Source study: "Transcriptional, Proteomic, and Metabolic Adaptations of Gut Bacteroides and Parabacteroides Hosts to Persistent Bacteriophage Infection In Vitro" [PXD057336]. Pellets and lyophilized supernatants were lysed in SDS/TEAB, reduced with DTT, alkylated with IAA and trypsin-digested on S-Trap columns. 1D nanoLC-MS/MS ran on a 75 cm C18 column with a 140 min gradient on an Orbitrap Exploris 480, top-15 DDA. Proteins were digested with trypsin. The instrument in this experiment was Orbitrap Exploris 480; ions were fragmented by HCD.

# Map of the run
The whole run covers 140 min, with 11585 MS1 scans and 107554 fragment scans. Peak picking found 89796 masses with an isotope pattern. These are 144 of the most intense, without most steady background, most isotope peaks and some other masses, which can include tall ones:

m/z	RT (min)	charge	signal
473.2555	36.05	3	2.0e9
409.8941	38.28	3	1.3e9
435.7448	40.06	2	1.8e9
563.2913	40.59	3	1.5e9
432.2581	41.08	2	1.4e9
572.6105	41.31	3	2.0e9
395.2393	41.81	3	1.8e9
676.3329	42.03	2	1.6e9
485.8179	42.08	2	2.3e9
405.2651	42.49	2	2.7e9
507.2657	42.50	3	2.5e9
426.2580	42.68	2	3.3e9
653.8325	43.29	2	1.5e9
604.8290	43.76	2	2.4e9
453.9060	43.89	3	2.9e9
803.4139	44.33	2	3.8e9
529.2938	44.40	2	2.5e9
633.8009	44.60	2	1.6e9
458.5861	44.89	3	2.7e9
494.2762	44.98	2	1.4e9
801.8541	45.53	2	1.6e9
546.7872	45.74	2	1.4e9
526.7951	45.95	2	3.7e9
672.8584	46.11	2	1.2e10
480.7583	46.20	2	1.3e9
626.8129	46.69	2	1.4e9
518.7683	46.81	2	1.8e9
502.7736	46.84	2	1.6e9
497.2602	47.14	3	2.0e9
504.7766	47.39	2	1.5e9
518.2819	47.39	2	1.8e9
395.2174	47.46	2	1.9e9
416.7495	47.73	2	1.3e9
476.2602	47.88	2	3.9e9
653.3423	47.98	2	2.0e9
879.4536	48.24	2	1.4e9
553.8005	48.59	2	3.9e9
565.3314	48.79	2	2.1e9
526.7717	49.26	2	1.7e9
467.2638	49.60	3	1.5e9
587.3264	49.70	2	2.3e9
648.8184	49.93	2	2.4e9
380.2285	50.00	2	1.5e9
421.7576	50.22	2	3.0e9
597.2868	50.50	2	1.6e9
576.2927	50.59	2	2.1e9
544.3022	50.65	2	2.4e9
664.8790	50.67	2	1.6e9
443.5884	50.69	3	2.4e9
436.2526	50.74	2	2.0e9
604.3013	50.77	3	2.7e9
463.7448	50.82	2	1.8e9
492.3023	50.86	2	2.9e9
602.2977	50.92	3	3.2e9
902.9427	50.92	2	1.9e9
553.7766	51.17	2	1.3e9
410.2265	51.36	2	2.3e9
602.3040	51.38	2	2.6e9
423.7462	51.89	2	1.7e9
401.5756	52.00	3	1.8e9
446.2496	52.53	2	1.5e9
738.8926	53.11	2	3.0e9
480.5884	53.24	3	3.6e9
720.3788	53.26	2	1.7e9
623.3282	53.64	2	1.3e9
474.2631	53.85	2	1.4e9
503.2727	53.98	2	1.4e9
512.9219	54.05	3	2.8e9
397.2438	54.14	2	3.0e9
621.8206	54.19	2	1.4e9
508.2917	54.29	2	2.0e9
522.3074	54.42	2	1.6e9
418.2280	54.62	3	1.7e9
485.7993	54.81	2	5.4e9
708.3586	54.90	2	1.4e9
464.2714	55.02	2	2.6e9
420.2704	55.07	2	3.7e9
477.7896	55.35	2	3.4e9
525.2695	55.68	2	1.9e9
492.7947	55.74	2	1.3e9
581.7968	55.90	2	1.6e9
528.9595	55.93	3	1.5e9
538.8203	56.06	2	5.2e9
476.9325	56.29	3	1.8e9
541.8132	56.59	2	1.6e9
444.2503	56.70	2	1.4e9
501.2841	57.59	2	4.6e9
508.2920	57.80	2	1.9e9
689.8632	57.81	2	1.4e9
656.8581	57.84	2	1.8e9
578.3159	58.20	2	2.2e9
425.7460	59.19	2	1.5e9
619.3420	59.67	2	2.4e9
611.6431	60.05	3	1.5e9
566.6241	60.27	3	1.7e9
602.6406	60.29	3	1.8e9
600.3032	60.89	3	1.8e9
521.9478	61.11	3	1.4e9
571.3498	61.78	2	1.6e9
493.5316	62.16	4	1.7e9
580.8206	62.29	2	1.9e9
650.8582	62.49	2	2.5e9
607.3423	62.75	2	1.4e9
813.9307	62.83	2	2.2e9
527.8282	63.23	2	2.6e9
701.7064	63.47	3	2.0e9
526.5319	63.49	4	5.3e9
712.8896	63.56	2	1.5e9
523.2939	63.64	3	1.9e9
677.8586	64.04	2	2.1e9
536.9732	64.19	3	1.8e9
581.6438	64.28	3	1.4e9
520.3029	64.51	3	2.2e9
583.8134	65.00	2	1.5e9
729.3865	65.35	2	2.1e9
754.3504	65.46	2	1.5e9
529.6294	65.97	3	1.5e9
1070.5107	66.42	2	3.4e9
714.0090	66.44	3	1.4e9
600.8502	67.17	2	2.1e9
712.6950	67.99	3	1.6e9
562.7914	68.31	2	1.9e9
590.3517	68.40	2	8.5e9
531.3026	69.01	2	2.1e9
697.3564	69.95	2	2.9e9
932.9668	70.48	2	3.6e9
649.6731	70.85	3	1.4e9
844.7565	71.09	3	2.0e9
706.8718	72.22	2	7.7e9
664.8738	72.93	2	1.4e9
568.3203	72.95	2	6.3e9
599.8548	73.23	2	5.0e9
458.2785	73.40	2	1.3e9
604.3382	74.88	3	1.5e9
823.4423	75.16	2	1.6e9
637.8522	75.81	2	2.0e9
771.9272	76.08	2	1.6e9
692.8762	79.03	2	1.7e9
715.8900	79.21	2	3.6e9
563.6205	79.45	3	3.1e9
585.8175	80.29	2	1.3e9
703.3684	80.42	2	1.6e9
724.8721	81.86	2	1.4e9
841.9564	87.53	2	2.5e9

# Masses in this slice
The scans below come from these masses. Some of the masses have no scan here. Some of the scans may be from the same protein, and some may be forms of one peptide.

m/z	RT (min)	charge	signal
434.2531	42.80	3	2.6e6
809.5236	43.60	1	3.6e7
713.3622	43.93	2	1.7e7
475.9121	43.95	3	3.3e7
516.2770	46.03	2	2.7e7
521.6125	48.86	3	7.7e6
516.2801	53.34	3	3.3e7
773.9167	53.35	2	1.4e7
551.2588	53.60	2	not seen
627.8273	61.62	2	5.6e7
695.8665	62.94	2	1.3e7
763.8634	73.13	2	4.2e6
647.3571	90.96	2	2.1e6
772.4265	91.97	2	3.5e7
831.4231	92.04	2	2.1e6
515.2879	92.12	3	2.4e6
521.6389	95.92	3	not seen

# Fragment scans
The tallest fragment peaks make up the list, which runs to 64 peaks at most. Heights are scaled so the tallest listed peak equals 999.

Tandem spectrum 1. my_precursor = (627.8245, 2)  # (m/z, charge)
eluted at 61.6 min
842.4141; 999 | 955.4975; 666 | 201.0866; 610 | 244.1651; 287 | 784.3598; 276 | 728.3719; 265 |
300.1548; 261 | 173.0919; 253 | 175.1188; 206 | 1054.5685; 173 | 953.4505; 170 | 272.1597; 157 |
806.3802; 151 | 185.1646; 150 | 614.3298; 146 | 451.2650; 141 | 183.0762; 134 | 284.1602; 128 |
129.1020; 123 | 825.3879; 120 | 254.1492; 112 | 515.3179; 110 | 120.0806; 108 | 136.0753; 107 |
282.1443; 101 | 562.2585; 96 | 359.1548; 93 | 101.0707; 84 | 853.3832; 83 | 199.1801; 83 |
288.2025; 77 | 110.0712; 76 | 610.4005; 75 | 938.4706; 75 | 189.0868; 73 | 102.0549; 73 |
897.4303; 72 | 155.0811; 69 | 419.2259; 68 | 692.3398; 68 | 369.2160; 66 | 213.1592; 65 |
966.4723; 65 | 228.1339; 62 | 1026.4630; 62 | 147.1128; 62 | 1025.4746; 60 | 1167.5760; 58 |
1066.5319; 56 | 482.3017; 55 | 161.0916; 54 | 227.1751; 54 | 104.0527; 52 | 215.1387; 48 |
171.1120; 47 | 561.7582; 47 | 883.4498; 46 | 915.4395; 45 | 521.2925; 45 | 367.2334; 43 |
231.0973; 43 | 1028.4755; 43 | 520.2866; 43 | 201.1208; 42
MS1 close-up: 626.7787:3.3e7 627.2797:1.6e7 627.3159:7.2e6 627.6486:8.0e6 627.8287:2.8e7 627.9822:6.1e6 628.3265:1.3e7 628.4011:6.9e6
Labelled peaks: 102.05 (a1), 136.08 (immonium Y), 171.11 (int. AV), 173.09 (a2), 175.12 (y1), 183.08 (b2-H2O), 185.16 (int. VI-CO), 201.09 (b2), 213.16 (int. VI), 228.13 (int. IN), 272.16 (a3), 282.14 (b3-H2O), 288.20 (y2), 300.15 (b3), 451.27 (y3), 614.33 (y4), 728.37 (y5), 825.39 (y6-NH3), 842.41 (y6), 938.47 (y7-NH3), 955.50 (y7), 1054.57 (y8)
Match: EAVINNYYIR
Confidence in the match: almost certain
Source protein: N-acetyltransferase domain-containing protein (DWZ95_03735, A0A415AQH1, Bacteroides intestinalis)
Likely co-fragmented peptide: STLFNC(+57.02)LSNAK, charge 2, m/z 627.81; its peaks: 147.11 (y1), 189.09 (b2), 419.23 (y4), 692.34 (y6), 806.38 (y7), 953.45 (y8), 1066.53 (y9), 1167.58 (y10)

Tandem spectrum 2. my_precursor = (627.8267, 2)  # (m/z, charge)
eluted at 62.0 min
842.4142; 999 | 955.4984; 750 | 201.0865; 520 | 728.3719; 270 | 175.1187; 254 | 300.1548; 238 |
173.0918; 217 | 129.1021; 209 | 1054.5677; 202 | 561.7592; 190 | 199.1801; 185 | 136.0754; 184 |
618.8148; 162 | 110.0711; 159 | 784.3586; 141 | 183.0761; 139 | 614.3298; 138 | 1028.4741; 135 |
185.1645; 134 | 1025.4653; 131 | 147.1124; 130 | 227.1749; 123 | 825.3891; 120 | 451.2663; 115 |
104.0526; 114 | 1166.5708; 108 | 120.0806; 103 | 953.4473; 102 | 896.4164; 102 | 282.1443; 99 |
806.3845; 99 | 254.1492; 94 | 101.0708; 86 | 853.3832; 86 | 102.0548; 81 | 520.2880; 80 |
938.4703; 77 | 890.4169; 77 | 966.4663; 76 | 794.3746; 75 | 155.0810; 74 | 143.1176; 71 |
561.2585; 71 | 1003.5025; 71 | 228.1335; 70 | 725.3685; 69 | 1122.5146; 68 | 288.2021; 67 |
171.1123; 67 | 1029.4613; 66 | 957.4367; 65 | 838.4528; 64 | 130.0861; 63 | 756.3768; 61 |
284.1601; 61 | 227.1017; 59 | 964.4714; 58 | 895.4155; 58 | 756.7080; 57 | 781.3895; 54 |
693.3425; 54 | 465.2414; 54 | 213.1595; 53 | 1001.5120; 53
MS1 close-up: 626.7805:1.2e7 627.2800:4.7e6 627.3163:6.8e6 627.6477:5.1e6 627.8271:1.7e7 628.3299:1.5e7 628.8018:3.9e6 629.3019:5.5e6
Same precursor as scan 1 and at about the same time. Shared peaks include scan 1's y1, y2, y3, y4, y5, y6, y7 and y8.
Labelled peaks: 102.05 (a1), 136.08 (immonium Y), 143.12 (int. AV-CO), 171.11 (int. AV), 173.09 (a2), 175.12 (y1), 183.08 (b2-H2O), 185.16 (int. VI-CO), 201.09 (b2), 213.16 (int. VI), 228.13 (int. IN), 282.14 (b3-H2O), 288.20 (y2), 300.15 (b3), 451.27 (y3), 614.33 (y4), 728.37 (y5), 825.39 (y6-NH3), 842.41 (y6), 938.47 (y7-NH3), 955.50 (y7), 1054.57 (y8)
Match: EAVINNYYIR
Confidence in the match: almost certain
Source protein: N-acetyltransferase domain-containing protein (DWZ95_03735, A0A415AQH1, Bacteroides intestinalis)

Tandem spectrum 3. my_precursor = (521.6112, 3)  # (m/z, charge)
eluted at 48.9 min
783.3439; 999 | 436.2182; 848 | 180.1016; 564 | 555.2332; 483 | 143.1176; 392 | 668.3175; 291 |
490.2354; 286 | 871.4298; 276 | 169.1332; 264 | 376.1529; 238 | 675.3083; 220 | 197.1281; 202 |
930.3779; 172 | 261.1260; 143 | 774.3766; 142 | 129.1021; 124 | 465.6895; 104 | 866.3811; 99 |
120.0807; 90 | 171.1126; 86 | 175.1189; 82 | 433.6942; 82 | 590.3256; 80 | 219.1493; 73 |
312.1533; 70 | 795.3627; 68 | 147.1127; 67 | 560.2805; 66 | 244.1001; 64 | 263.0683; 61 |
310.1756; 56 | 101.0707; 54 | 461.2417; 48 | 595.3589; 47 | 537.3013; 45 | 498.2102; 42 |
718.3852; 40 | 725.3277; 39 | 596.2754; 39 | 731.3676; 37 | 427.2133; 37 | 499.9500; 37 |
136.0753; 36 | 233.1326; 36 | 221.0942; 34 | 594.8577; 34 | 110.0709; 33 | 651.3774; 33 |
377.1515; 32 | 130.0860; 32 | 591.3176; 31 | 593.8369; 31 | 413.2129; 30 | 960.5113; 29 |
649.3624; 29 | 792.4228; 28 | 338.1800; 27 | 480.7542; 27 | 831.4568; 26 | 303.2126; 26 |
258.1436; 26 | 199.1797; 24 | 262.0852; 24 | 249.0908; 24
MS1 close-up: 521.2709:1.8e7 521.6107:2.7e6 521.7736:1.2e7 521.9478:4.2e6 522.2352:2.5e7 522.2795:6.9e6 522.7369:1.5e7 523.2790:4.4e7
Labelled peaks: 101.07 (immonium Q), 175.12 (y1), 221.09 (a2), 249.09 (b2), 303.21 (y2), 377.15 (b3), 480.75 (y8 2+), 490.24 (b4), 537.30 (y9 2+), 590.33 (y5), 593.84 (y10 2+), 649.36 (y11-NH3 2+), 718.39 (y6), 831.46 (y7), 960.51 (y8)
Match: M(+15.99)TQIIELQGTEKR
Confidence in the match: highly likely
Source protein: N-acetyltransferase domain-containing protein (DWZ95_03735, A0A415AQH1, Bacteroides intestinalis)
Likely co-fragmented peptide: LM(+15.99)DIGC(+57.02)YR, charge 2, m/z 522.24; its peaks: 261.13 (b2), 338.18 (y2), 376.15 (b3), 498.21 (y3), 555.23 (y4), 668.32 (y5), 783.34 (y6), 930.38 (y7)

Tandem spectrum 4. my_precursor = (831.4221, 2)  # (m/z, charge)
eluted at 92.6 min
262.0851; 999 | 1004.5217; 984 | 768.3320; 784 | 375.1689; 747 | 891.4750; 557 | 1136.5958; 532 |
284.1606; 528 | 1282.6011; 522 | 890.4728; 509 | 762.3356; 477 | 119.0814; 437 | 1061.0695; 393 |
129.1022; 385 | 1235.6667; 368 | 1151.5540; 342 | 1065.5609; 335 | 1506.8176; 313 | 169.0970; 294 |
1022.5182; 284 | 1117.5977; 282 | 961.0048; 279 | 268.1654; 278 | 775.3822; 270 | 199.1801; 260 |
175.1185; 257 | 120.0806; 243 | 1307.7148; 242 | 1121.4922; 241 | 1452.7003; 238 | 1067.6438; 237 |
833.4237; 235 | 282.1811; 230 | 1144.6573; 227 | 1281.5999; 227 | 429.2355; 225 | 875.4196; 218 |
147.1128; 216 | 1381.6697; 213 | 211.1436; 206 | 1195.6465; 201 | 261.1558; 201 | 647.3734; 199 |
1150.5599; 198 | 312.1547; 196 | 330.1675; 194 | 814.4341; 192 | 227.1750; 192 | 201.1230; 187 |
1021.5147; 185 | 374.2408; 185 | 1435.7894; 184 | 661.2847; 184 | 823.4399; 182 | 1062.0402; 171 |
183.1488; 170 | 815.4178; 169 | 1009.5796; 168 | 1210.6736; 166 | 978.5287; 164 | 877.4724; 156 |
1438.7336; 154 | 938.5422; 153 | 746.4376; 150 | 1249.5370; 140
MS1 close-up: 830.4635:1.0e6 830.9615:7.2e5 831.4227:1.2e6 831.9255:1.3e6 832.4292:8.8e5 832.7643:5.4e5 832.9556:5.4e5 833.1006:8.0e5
Labelled peaks: 175.12 (y1), 183.15 (a2), 211.14 (b2), 282.18 (b3), 890.47 (y7), 891.48 (y7 M+1), 1021.51 (y8), 1150.56 (y9), 1281.60 (y10)
Match: IPAVMEMPYNEIVR
Confidence in the match: highly likely
Source protein: LysM peptidoglycan-binding domain-containing protein (DWZ95_05510, A0A415NC87, Bacteroides intestinalis)

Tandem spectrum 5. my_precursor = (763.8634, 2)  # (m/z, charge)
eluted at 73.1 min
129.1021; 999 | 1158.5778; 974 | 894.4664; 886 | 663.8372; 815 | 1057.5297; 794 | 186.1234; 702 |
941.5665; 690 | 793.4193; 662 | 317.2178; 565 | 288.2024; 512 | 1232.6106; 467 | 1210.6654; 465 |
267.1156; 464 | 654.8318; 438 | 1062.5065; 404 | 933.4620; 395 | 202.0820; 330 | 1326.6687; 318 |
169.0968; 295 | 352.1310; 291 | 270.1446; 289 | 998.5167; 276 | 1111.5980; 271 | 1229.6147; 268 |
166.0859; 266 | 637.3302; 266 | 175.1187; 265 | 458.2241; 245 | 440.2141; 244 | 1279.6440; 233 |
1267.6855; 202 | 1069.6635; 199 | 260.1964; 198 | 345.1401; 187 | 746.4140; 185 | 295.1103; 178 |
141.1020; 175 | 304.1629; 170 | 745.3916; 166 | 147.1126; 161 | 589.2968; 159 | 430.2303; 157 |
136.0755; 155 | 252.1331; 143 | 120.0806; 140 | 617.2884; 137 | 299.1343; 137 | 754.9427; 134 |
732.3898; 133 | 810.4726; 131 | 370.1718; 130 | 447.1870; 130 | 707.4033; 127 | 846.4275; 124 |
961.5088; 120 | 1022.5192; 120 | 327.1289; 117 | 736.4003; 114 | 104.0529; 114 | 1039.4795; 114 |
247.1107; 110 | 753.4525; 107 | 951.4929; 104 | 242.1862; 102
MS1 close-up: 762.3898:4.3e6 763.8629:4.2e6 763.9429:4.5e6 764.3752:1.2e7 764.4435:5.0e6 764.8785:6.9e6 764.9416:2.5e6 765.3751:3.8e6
Labelled peaks: 104.05 (immonium M), 136.08 (immonium Y), 175.12 (y1), 267.12 (a2), 295.11 (b2), 304.16 (y2), 352.13 (b3), 458.22 (y8-H2O 2+), 732.39 (y6), 846.43 (y7), 933.46 (y8), 1062.51 (y9), 1232.61 (y11)
Match: MYGLESNSLIDER
Confidence in the match: almost certain
Source protein: LysM peptidoglycan-binding domain-containing protein (DWZ95_05510, A0A415NC87, Bacteroides intestinalis)
Likely co-fragmented peptide: SNPATYTGVFSDIR, charge 2, m/z 764.37; its peaks: 202.08 (b2), 288.20 (y2), 299.13 (b3), 370.17 (b4), 637.33 (y5), 736.40 (y6), 793.42 (y7), 894.47 (y8), 1057.53 (y9), 1158.58 (y10), 1229.61 (y11), 1326.67 (y12)

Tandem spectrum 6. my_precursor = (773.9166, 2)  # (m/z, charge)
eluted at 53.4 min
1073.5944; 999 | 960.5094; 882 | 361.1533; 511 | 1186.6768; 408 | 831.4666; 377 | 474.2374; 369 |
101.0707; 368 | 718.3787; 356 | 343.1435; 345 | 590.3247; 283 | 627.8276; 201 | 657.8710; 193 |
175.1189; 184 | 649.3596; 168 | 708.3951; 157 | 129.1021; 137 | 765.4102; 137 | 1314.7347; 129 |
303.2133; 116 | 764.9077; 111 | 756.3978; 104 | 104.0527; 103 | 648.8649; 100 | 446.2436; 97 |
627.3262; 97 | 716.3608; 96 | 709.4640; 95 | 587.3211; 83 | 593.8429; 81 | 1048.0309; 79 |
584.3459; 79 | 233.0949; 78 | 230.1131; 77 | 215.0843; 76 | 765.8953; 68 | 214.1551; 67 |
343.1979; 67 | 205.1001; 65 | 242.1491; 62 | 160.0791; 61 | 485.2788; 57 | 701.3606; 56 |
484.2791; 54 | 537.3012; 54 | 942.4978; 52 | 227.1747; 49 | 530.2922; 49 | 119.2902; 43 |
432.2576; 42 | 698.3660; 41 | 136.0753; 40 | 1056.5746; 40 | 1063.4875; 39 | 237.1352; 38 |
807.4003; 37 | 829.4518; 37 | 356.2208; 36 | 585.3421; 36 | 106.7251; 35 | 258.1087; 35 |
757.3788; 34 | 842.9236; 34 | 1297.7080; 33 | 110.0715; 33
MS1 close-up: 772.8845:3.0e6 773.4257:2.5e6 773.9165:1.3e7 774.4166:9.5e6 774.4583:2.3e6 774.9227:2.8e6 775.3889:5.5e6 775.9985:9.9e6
Relative to scan 3, the neutral mass is about 15.99 Da lighter. Shared peaks include that scan's y1, y2, y5, y6, y7, y8, y9 2+ and y10 2+. Moved by the same mass: that scan's b2 to 233.09, b3 to 361.15, b4 to 474.24.
Labelled peaks: 101.07 (immonium Q), 104.05 (immonium M), 175.12 (y1), 205.10 (a2), 214.16 (int. QI-CO), 215.08 (b2-H2O), 227.17 (int. II), 230.11 (int. TQ), 233.09 (b2), 242.15 (int. QI), 303.21 (y2), 343.14 (b3-H2O), 343.20 (int. TQI), 361.15 (b3), 432.26 (y3), 446.24 (a4), 474.24 (b4), 484.28 (int. QIIE), 537.30 (y9 2+), 587.32 (b5), 590.32 (y5), 593.84 (y10 2+), 648.86 (y11-H2O 2+), 649.36 (y11-NH3 2+), 657.87 (y11 2+), 701.36 (y6-NH3), 708.40 (y12 2+), 716.36 (b6), 718.38 (y6), 764.91 (p-H2O 2+), 765.41 (p-H2O 2+ M+1), 829.45 (b7), 831.47 (y7), 942.50 (y8-H2O), 960.51 (y8), 1056.57 (y9-NH3), 1073.59 (y9), 1186.68 (y10), 1297.71 (y11-NH3), 1314.73 (y11)
Match: MTQIIELQGTEKR
Confidence in the match: almost certain
Source protein: N-acetyltransferase domain-containing protein (DWZ95_03735, A0A415AQH1, Bacteroides intestinalis)

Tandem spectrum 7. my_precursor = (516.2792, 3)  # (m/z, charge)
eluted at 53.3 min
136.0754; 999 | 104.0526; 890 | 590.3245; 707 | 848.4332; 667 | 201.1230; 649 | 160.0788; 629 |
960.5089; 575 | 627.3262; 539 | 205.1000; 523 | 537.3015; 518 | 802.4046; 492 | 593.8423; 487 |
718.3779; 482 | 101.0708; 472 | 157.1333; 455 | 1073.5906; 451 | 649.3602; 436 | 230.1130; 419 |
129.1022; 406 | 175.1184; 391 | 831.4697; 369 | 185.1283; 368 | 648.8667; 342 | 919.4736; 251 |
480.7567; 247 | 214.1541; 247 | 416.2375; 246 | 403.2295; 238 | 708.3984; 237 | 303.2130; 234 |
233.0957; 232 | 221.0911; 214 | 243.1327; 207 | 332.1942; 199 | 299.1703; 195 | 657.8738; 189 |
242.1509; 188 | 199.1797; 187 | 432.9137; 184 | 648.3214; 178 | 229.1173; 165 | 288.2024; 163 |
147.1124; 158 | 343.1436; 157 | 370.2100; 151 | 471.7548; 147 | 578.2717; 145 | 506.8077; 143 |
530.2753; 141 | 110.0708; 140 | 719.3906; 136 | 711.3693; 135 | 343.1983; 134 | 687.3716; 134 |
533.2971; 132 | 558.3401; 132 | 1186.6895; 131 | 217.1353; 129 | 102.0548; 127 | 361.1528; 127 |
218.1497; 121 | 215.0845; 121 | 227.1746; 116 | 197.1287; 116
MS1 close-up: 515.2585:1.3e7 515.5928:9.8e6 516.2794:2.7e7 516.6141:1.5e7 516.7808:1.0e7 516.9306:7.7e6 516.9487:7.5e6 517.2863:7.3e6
The same neutral mass as scan 6, at another charge and at about the same time. Recurring here: scan 6's y7, y8, y9, y9 2+, y10, y10 2+, y11 2+ and y12 2+.
Labelled peaks: 101.07 (immonium Q), 102.05 (immonium E), 104.05 (immonium M), 175.12 (y1), 199.18 (int. II-CO), 205.10 (a2), 214.15 (int. QI-CO), 215.08 (b2-H2O), 227.17 (int. II), 230.11 (int. TQ), 233.10 (b2), 242.15 (int. QI), 243.13 (int. IE), 299.17 (int. LQG), 303.21 (y2), 343.14 (b3-H2O), 343.20 (int. TQI), 361.15 (b3), 416.24 (y7 2+), 471.75 (y8-H2O 2+), 480.76 (y8 2+), 533.30 (y4), 537.30 (y9 2+), 590.32 (y5), 593.84 (y10 2+), 648.87 (y11-H2O 2+), 649.36 (y11-NH3 2+), 657.87 (y11 2+), 708.40 (y12 2+), 718.38 (y6), 831.47 (y7), 960.51 (y8), 1073.59 (y9), 1186.69 (y10)
Match: MTQIIELQGTEKR
Confidence in the match: almost certain
Source protein: N-acetyltransferase domain-containing protein (DWZ95_03735, A0A415AQH1, Bacteroides intestinalis)

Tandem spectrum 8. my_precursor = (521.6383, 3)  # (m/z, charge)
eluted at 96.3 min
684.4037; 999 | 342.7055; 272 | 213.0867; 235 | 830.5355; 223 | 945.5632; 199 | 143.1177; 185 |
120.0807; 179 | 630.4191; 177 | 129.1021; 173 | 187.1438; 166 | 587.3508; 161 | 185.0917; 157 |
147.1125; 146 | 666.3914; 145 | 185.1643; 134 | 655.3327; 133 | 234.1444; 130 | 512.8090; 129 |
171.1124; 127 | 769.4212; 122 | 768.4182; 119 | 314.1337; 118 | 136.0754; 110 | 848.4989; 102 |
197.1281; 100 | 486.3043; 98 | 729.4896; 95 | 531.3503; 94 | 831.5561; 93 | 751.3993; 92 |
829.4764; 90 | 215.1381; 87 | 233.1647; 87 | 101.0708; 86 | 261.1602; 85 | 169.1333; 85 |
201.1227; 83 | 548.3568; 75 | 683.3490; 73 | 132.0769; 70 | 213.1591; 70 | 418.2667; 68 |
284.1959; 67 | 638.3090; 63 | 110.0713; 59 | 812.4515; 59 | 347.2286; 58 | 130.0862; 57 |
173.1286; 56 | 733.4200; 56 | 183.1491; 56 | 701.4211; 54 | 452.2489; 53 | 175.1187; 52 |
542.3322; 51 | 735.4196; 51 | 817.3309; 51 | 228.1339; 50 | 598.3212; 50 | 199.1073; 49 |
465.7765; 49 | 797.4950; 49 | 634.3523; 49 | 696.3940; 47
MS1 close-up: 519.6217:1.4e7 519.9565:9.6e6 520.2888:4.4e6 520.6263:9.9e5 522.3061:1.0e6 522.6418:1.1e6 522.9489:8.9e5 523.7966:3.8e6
Labelled peaks: 120.08 (immonium F), 129.10 (y1-H2O), 130.09 (y1-NH3), 147.11 (y1), 173.13 (a2), 201.12 (b2), 452.25 (y4)
Match: SIILLAC(+57.02)VLGAFSAK
Confidence in the match: about even
Source protein: OmpA family protein (K8V07_11565, A0A921I710, Bacteroides xylanisolvens), if the peptide is right
Likely co-fragmented peptide: GLLEQNLLPTITPR, charge 3, m/z 522.31; its peaks: 171.11 (b2), 175.12 (y1), 284.20 (b3), 486.30 (y4), 587.35 (y5), 684.40 (y6)

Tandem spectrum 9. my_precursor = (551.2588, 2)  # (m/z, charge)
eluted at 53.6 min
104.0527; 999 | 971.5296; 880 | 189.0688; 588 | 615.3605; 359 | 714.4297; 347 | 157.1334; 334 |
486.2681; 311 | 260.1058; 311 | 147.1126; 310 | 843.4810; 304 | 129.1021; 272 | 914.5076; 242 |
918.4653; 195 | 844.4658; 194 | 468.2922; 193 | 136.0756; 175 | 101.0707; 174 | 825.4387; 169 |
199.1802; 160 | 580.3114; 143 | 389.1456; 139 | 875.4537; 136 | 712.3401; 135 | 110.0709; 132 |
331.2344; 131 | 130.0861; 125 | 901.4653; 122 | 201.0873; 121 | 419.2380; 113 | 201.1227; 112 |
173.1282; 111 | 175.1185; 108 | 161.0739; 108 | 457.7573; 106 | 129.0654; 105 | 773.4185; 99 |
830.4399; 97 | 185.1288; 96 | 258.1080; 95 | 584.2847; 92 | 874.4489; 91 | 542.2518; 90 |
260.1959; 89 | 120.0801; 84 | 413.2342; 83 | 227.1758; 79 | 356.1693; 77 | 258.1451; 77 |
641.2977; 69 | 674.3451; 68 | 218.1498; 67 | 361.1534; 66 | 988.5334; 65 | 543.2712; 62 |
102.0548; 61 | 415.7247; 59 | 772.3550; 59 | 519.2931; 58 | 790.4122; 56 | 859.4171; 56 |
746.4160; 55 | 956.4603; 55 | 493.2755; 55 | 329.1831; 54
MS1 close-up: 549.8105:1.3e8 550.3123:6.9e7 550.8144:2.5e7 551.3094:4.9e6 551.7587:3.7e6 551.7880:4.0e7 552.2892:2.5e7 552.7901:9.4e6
Labelled peaks: 101.07 (a1), 120.08 (immonium F), 136.08 (immonium Y), 175.12 (y1), 389.15 (b3-NH3), 419.24 (y3), 542.25 (p-H2O 2+), 859.42 (y6)
Match: QNYNYPFR
Confidence in the match: highly likely
Source protein: N-acetyltransferase domain-containing protein (DWZ95_03735, A0A415AQH1, Bacteroides intestinalis)
Likely co-fragmented peptide: MGAEVFHALK, charge 2, m/z 551.79; its peaks: 147.11 (y1), 189.07 (b2), 260.11 (b3), 260.20 (y2), 331.23 (y3), 468.29 (y4), 615.36 (y5), 714.43 (y6), 914.51 (y8), 956.46 (b9), 971.53 (y9)

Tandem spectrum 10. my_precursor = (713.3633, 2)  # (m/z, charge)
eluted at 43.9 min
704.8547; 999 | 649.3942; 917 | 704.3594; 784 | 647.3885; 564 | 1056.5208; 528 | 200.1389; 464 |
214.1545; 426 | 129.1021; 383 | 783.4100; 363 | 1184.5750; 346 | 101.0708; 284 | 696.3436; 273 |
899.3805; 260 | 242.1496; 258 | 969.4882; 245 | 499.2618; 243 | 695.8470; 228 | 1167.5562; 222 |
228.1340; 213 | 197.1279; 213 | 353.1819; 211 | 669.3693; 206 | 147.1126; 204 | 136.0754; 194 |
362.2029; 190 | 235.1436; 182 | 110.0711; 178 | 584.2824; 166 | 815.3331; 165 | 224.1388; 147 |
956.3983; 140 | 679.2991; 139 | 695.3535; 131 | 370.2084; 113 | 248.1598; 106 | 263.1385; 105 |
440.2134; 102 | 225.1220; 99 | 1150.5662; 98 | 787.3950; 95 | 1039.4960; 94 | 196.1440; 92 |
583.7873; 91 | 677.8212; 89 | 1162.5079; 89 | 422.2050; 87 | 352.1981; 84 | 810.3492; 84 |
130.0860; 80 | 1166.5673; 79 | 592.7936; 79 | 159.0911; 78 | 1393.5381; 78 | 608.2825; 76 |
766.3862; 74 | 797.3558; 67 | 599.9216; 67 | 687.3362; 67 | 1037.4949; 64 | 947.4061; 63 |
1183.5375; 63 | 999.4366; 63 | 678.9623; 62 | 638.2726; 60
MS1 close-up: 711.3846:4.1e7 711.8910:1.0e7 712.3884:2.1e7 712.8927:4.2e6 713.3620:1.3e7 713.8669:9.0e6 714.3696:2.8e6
Labelled peaks: 101.07 (a1), 110.07 (immonium H), 129.10 (y1-H2O), 130.09 (y1-NH3), 147.11 (y1), 159.09 (immonium W), 214.15 (a2), 224.14 (b2-H2O), 225.12 (b2-NH3), 242.15 (b2), 248.16 (y2), 352.20 (b3-H2O), 353.18 (b3-NH3), 362.20 (y3), 370.21 (b3), 440.21 (b4-NH3), 499.26 (y4), 583.79 (y10-H2O 2+), 584.28 (y10-NH3 2+), 592.79 (y10 2+), 669.37 (y6), 704.36 (p-H2O 2+), 704.85 (p-NH3 2+), 766.39 (y7-NH3), 783.41 (y7), 797.36 (b7-NH3), 969.49 (y8), 1039.50 (y9-NH3), 1056.52 (y9), 1166.57 (y10-H2O), 1167.56 (y10-NH3), 1184.58 (y10)
Match: QLQSWNGLHNTK
Confidence in the match: almost certain
Source protein: LysM peptidoglycan-binding domain-containing protein (DWZ95_05510, A0A415NC87, Bacteroides intestinalis)

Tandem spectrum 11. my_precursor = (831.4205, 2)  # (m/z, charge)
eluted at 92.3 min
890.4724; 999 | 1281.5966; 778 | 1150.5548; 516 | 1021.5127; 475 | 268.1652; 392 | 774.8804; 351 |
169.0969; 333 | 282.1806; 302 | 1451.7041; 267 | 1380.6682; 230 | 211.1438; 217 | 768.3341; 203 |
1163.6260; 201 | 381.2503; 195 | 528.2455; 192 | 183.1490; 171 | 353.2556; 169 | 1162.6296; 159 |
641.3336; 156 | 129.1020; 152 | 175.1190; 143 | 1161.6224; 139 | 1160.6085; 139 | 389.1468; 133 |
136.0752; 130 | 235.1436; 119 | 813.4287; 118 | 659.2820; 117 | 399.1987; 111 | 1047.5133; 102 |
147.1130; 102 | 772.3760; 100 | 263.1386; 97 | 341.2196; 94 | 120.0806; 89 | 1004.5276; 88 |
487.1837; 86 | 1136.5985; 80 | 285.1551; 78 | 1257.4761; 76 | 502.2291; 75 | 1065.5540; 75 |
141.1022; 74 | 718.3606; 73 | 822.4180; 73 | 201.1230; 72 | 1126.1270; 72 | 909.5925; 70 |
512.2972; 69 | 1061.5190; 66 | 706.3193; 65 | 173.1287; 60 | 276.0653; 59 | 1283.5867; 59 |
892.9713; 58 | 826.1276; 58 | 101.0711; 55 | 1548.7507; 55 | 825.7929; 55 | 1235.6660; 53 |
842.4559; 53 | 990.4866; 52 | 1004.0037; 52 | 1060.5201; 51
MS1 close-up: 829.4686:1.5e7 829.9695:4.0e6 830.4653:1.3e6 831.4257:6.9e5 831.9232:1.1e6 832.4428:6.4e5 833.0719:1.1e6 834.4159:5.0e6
The same precursor as scan 4 and at about the same time. The peaks in common include that scan's b2, b3, y1, y7, y8, y9 and y10.
Labelled peaks: 136.08 (immonium Y), 141.10 (int. PA-CO), 169.10 (int. PA), 175.12 (y1), 183.15 (a2), 211.14 (b2), 268.17 (int. PAV), 282.18 (b3), 353.26 (a4), 381.25 (b4), 528.25 (int. PAVME), 641.33 (b6), 772.38 (b7), 774.88 (y13 2+), 822.42 (p-H2O 2+), 890.47 (y7), 1021.51 (y8), 1150.55 (y9), 1281.60 (y10), 1380.67 (y11), 1451.70 (y12), 1548.75 (y13)
Match: IPAVMEMPYNEIVR
Confidence in the match: almost certain
Source protein: LysM peptidoglycan-binding domain-containing protein (DWZ95_05510, A0A415NC87, Bacteroides intestinalis)

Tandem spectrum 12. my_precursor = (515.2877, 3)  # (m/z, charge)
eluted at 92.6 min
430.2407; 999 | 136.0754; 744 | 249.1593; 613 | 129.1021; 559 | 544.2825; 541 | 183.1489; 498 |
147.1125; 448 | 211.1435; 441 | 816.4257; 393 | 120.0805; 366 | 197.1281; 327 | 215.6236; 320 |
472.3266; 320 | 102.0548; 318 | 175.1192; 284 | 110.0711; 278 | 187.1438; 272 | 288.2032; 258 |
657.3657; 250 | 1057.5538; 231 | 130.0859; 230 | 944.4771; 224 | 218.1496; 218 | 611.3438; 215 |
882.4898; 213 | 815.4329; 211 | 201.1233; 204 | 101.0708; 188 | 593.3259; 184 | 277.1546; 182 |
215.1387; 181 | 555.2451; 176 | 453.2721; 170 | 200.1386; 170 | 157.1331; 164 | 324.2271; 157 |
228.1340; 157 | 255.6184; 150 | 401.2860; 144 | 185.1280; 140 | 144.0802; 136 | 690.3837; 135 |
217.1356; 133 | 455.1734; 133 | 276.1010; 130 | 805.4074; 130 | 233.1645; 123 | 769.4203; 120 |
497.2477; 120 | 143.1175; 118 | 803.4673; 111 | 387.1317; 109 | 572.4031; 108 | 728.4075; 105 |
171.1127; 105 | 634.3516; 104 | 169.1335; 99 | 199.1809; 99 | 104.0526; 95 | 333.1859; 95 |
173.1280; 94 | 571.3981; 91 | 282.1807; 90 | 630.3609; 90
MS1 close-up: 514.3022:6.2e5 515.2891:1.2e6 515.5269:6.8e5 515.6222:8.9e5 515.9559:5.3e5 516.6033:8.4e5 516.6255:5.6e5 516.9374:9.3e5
Labelled peaks: 102.05 (immonium E), 136.08 (immonium Y), 175.12 (y1), 215.62 (y4 2+), 249.16 (a2), 277.15 (b2), 324.23 (int. LPI), 333.19 (y3), 430.24 (y4), 453.27 (int. PIIE), 544.28 (y5), 634.35 (y12 2+), 657.37 (y6), 728.41 (y7), 815.43 (y8), 944.48 (y9), 1057.55 (y10)
Match: YLPIIESALNPSAR
Confidence in the match: almost certain
Source protein: LysM peptidoglycan-binding domain-containing protein (DWZ95_05510, A0A415NC87, Bacteroides intestinalis)

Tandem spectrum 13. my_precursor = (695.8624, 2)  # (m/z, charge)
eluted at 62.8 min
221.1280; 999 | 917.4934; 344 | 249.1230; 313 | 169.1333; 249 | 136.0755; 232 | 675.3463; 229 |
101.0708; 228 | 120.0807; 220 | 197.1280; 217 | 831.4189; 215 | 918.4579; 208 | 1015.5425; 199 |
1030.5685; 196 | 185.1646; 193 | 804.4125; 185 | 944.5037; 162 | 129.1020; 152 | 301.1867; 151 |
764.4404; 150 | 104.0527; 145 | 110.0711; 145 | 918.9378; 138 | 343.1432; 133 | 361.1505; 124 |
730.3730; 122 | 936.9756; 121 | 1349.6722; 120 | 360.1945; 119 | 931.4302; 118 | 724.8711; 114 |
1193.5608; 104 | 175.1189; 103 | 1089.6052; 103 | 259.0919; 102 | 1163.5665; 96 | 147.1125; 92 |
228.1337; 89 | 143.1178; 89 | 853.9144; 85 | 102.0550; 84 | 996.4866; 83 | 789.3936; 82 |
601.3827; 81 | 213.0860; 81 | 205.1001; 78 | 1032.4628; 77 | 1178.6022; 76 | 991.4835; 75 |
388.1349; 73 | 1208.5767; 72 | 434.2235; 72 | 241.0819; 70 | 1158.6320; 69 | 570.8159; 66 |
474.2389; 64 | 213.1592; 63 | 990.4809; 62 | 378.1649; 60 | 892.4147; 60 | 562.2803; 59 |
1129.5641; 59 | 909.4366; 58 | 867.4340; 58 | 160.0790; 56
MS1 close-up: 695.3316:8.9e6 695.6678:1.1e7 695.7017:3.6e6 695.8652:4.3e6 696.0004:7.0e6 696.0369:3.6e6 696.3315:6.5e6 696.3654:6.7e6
Compared with scan 7, the neutral mass is about 156.11 Da lighter. Recurring here: scan 7's b3. Moved by the same mass: scan 7's y2 to 147.11 (y1 here), y5 to 434.22 (y4 here), y6 to 562.28 (y5 here), y8 to 804.41 (y7 here), y9 to 917.49 (y8 here).
Labelled peaks: 101.07 (immonium Q), 102.06 (immonium E), 104.05 (immonium M), 129.10 (y1-H2O), 147.11 (y1), 205.10 (a2), 343.14 (b3-H2O), 361.15 (b3), 434.22 (y4), 474.24 (b4), 562.28 (y5), 570.82 (y10-H2O 2+), 804.41 (y7), 917.49 (y8), 1030.57 (y9), 1158.63 (y10)
Match: MTQIIELQGTEK
Confidence in the match: almost certain
Source protein: N-acetyltransferase domain-containing protein (DWZ95_03735, A0A415AQH1, Bacteroides intestinalis)

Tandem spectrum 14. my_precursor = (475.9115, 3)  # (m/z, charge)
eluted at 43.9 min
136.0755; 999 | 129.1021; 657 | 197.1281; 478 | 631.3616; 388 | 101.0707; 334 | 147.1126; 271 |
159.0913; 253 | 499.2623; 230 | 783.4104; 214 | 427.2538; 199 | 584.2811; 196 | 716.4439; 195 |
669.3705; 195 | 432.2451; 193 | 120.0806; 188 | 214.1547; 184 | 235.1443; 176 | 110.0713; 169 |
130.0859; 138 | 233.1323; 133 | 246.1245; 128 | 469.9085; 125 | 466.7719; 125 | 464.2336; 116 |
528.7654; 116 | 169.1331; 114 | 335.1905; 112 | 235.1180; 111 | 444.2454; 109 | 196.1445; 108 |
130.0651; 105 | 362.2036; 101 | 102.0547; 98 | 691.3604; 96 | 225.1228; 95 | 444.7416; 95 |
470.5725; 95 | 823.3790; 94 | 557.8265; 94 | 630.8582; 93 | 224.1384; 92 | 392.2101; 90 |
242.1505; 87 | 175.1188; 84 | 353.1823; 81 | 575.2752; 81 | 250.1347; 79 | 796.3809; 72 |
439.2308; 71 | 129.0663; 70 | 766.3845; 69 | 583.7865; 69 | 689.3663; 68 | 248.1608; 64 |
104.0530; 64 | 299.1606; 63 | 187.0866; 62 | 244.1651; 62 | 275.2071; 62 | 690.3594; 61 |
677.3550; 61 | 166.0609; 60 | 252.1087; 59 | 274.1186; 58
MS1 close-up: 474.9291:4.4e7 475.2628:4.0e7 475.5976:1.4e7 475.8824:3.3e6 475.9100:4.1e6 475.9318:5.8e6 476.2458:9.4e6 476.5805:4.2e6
The same neutral mass as scan 10, in a different charge state and at about the same time. Shared peaks include scan 10's b2, y1, y2, y3, y4, y6 and y7.
Labelled peaks: 101.07 (a1), 110.07 (immonium H), 129.10 (y1-H2O), 130.09 (y1-NH3), 147.11 (y1), 159.09 (immonium W), 214.15 (a2), 224.14 (b2-H2O), 225.12 (b2-NH3), 242.15 (b2), 248.16 (y2), 250.13 (y4 2+), 335.19 (y6 2+), 353.18 (b3-NH3), 362.20 (y3), 392.21 (y7 2+), 439.23 (b4-H2O), 469.91 (p-H2O 3+), 499.26 (y4), 528.77 (y9 2+), 583.79 (y10-H2O 2+), 584.28 (y10-NH3 2+), 669.37 (y6), 766.38 (y7-NH3), 783.41 (y7), 796.38 (b7-H2O)
Match: QLQSWNGLHNTK
Confidence in the match: almost certain
Source protein: LysM peptidoglycan-binding domain-containing protein (DWZ95_05510, A0A415NC87, Bacteroides intestinalis)

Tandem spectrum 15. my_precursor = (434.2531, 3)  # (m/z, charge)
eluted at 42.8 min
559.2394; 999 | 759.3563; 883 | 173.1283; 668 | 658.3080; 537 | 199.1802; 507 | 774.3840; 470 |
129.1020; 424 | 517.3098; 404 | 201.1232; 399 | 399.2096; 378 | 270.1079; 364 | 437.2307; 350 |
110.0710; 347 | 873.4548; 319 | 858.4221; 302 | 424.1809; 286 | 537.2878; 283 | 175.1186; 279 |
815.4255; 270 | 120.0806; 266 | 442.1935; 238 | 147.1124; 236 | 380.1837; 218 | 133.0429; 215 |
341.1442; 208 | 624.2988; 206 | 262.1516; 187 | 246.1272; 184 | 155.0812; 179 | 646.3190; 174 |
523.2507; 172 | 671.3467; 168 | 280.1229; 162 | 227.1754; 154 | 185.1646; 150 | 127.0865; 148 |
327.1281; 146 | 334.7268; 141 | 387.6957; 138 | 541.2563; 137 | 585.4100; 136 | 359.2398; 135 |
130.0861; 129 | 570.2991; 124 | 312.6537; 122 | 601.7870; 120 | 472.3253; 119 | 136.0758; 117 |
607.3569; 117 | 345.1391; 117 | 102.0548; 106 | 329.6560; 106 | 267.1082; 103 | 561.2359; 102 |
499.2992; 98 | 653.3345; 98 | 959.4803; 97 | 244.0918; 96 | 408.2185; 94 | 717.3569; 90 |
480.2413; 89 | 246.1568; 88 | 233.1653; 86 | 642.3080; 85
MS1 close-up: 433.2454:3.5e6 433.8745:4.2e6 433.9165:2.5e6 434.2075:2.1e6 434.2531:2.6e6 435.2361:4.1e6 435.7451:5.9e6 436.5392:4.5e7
Labelled peaks: 102.05 (immonium E), 127.09 (b2-NH3 2+), 175.12 (y1), 246.16 (y2), 359.24 (y3), 499.30 (y5-H2O), 517.31 (y5), 570.30 (b5), 653.33 (b6-H2O), 671.35 (b6)
Match: IRNGETLGTIAR
Confidence in the match: highly likely
Alternatives: IITVVGAGGNRDK as its M+1 isotope [less likely]
Another sequence also explains some of the peaks.
Source protein: LysM peptidoglycan-binding domain-containing protein (DWZ95_05510, A0A415NC87, Bacteroides intestinalis)

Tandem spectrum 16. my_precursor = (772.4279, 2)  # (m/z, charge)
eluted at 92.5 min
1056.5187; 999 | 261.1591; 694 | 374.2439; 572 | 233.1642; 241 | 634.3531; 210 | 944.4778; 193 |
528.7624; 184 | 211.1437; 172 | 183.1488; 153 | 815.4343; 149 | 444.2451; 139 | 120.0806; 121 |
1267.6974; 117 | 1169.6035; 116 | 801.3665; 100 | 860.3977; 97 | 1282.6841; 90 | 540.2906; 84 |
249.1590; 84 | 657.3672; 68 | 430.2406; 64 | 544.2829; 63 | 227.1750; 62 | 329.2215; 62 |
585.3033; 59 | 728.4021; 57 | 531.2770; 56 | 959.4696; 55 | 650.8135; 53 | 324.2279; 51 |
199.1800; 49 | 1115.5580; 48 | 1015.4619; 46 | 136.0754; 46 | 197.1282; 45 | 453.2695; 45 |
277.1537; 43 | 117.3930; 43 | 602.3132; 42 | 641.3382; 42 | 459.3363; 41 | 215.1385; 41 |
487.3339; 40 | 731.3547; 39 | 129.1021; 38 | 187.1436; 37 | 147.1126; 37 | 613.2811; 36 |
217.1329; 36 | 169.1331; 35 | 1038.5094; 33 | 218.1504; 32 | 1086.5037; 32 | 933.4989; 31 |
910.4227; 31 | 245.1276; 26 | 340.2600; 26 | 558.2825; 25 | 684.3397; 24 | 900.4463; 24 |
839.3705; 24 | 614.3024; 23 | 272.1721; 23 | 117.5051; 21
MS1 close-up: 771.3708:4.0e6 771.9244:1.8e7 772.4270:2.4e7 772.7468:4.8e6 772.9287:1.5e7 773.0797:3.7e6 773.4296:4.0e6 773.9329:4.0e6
Same neutral mass as scan 12, in a different charge state and at about the same time. Recurring here: that scan's b2, y4, y5, y6, y7, y8, y9 and y12 2+.
Labelled peaks: 136.08 (immonium Y), 249.16 (a2), 277.15 (b2), 430.24 (y4), 544.28 (y5), 634.35 (y12 2+), 657.37 (y6), 728.40 (y7), 815.43 (y8), 944.48 (y9), 1267.70 (y12)
Match: YLPIIESALNPSAR
Confidence in the match: almost certain
Source protein: LysM peptidoglycan-binding domain-containing protein (DWZ95_05510, A0A415NC87, Bacteroides intestinalis)
Likely co-fragmented peptide: FLLLPVEEASPEAK, charge 2, m/z 771.92; its peaks: 147.11 (y1), 218.15 (y2), 261.16 (b2), 374.24 (b3), 444.25 (y4), 531.28 (y5), 602.31 (y6), 731.35 (y7), 860.40 (y8), 959.47 (y9), 1056.52 (y10), 1169.60 (y11), 1282.68 (y12)

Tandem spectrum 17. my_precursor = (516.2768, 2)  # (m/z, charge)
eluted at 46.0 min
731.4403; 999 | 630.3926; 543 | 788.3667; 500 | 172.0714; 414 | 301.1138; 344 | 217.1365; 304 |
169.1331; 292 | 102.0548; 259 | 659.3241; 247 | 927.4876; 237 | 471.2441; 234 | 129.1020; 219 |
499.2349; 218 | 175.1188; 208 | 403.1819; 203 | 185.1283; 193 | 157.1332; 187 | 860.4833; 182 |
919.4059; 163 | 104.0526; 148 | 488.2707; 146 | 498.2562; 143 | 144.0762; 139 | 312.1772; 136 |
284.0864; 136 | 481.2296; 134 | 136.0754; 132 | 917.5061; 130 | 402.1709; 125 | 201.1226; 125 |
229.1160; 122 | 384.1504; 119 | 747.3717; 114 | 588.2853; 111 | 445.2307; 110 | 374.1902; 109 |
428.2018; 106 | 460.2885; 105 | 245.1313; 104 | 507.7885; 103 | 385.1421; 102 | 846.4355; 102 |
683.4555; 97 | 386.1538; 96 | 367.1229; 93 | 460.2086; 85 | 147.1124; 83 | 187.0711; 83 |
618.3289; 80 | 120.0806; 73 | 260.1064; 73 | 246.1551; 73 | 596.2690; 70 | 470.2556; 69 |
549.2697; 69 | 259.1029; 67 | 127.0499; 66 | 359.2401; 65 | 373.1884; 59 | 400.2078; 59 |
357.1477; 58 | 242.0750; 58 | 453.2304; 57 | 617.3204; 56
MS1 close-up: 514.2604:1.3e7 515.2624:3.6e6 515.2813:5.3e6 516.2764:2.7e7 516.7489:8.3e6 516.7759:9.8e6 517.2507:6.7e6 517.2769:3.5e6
Relative to scan 15, the neutral mass is about 269.20 Da lighter. Shared peaks include that scan's y1, y2 and y3.
Labelled peaks: 102.05 (immonium E), 144.08 (a2), 172.07 (b2), 175.12 (y1), 246.16 (y2), 284.09 (b3-NH3), 301.11 (b3), 359.24 (y3), 384.15 (b4-H2O), 460.29 (y4), 630.39 (y6), 731.44 (y7), 860.48 (y8), 917.51 (y9)
Match: NGETLGTIAR
Confidence in the match: almost certain
Source protein: LysM peptidoglycan-binding domain-containing protein (DWZ95_05510, A0A415NC87, Bacteroides intestinalis)
Likely co-fragmented peptide: LMEAFEHR, charge 2, m/z 516.75; its peaks: 245.13 (b2), 312.18 (y2), 588.29 (y4), 659.32 (y5), 788.37 (y6), 919.41 (y7)

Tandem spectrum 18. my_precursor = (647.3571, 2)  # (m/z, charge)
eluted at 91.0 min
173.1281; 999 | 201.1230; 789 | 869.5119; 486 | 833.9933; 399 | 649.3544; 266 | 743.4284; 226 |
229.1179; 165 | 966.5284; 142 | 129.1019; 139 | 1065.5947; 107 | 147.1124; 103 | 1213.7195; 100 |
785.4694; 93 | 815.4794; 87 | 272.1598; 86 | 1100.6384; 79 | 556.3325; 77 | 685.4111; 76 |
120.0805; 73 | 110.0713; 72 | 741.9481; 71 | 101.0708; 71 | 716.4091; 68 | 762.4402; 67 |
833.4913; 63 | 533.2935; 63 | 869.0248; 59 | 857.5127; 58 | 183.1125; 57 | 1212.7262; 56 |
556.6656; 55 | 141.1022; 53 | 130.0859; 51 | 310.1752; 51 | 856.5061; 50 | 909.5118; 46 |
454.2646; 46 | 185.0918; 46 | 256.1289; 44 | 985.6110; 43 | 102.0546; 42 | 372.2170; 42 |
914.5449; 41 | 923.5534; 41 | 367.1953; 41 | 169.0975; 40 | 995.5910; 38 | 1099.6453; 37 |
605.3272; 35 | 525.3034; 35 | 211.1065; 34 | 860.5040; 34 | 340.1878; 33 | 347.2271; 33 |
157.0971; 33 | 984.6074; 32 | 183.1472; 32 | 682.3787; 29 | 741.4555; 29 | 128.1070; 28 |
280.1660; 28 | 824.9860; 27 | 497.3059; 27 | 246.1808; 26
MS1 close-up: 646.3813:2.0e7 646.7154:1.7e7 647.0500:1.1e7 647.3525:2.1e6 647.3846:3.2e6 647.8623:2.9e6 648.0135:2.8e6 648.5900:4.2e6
Labelled peaks: 102.05 (a1), 120.08 (immonium F), 129.10 (y1-H2O), 130.09 (y1-NH3), 147.11 (y1), 201.12 (a2), 211.11 (b2-H2O), 229.12 (b2), 310.18 (y2), 340.19 (int. PLE), 367.20 (b4-H2O), 649.35 (y5), 762.44 (y6), 909.51 (y7), 966.53 (y8), 1065.59 (y9)
Match: EVVGFIPLEYK
Confidence in the match: almost certain
Source protein: N-acetyltransferase domain-containing protein (DWZ95_03735, A0A415AQH1, Bacteroides intestinalis)
Likely co-fragmented peptide: TVAPSLGVLDKLPIGETVK, charge 3, m/z 646.38; its peaks: 246.18 (y2), 272.16 (b3), 347.23 (y3), 533.29 (y5), 743.43 (y7), 984.61 (y9)

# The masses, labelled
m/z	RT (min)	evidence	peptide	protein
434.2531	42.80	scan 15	IRNGETLGTIAR	LysM peptidoglycan-binding domain-containing protein (A0A415NC87)
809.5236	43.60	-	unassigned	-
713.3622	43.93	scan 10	QLQSWNGLHNTK	LysM peptidoglycan-binding domain-containing protein (A0A415NC87)
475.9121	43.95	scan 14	QLQSWNGLHNTK	LysM peptidoglycan-binding domain-containing protein (A0A415NC87)
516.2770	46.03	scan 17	NGETLGTIAR	LysM peptidoglycan-binding domain-containing protein (A0A415NC87)
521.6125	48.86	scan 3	M(+15.99)TQIIELQGTEKR	N-acetyltransferase domain-containing protein (A0A415AQH1)
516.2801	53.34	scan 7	MTQIIELQGTEKR	N-acetyltransferase domain-containing protein (A0A415AQH1)
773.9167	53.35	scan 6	MTQIIELQGTEKR	N-acetyltransferase domain-containing protein (A0A415AQH1)
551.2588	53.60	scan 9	QNYNYPFR	N-acetyltransferase domain-containing protein (A0A415AQH1)
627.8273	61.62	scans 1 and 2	EAVINNYYIR	N-acetyltransferase domain-containing protein (A0A415AQH1)
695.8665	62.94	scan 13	MTQIIELQGTEK	N-acetyltransferase domain-containing protein (A0A415AQH1)
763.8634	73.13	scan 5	MYGLESNSLIDER	LysM peptidoglycan-binding domain-containing protein (A0A415NC87)
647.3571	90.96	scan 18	EVVGFIPLEYK	N-acetyltransferase domain-containing protein (A0A415AQH1)
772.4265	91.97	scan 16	YLPIIESALNPSAR	LysM peptidoglycan-binding domain-containing protein (A0A415NC87)
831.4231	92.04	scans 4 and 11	IPAVMEMPYNEIVR	LysM peptidoglycan-binding domain-containing protein (A0A415NC87)
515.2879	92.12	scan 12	YLPIIESALNPSAR	LysM peptidoglycan-binding domain-containing protein (A0A415NC87)
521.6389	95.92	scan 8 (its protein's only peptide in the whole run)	SIILLAC(+57.02)VLGAFSAK (uncertain)	OmpA family protein (A0A921I710), if the peptide is right (rests on one peptide)

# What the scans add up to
- Scans 1, 2, 3, 6, 7, 9, 13 and 18: 5 peptides of N-acetyltransferase domain-containing protein (DWZ95_03735, A0A415AQH1, Bacteroides intestinalis). These scans cover residues 1-13, 30-37, 52-62 and 65-74 of its 131 residues.
- Scans 4, 5, 10, 11, 12, 14, 15, 16 and 17: 6 peptides of LysM peptidoglycan-binding domain-containing protein (DWZ95_05510, A0A415NC87, Bacteroides intestinalis). These scans cover residues 98-111, 154-167, 185-197, 394-405 and 413-424 of its 435 residues.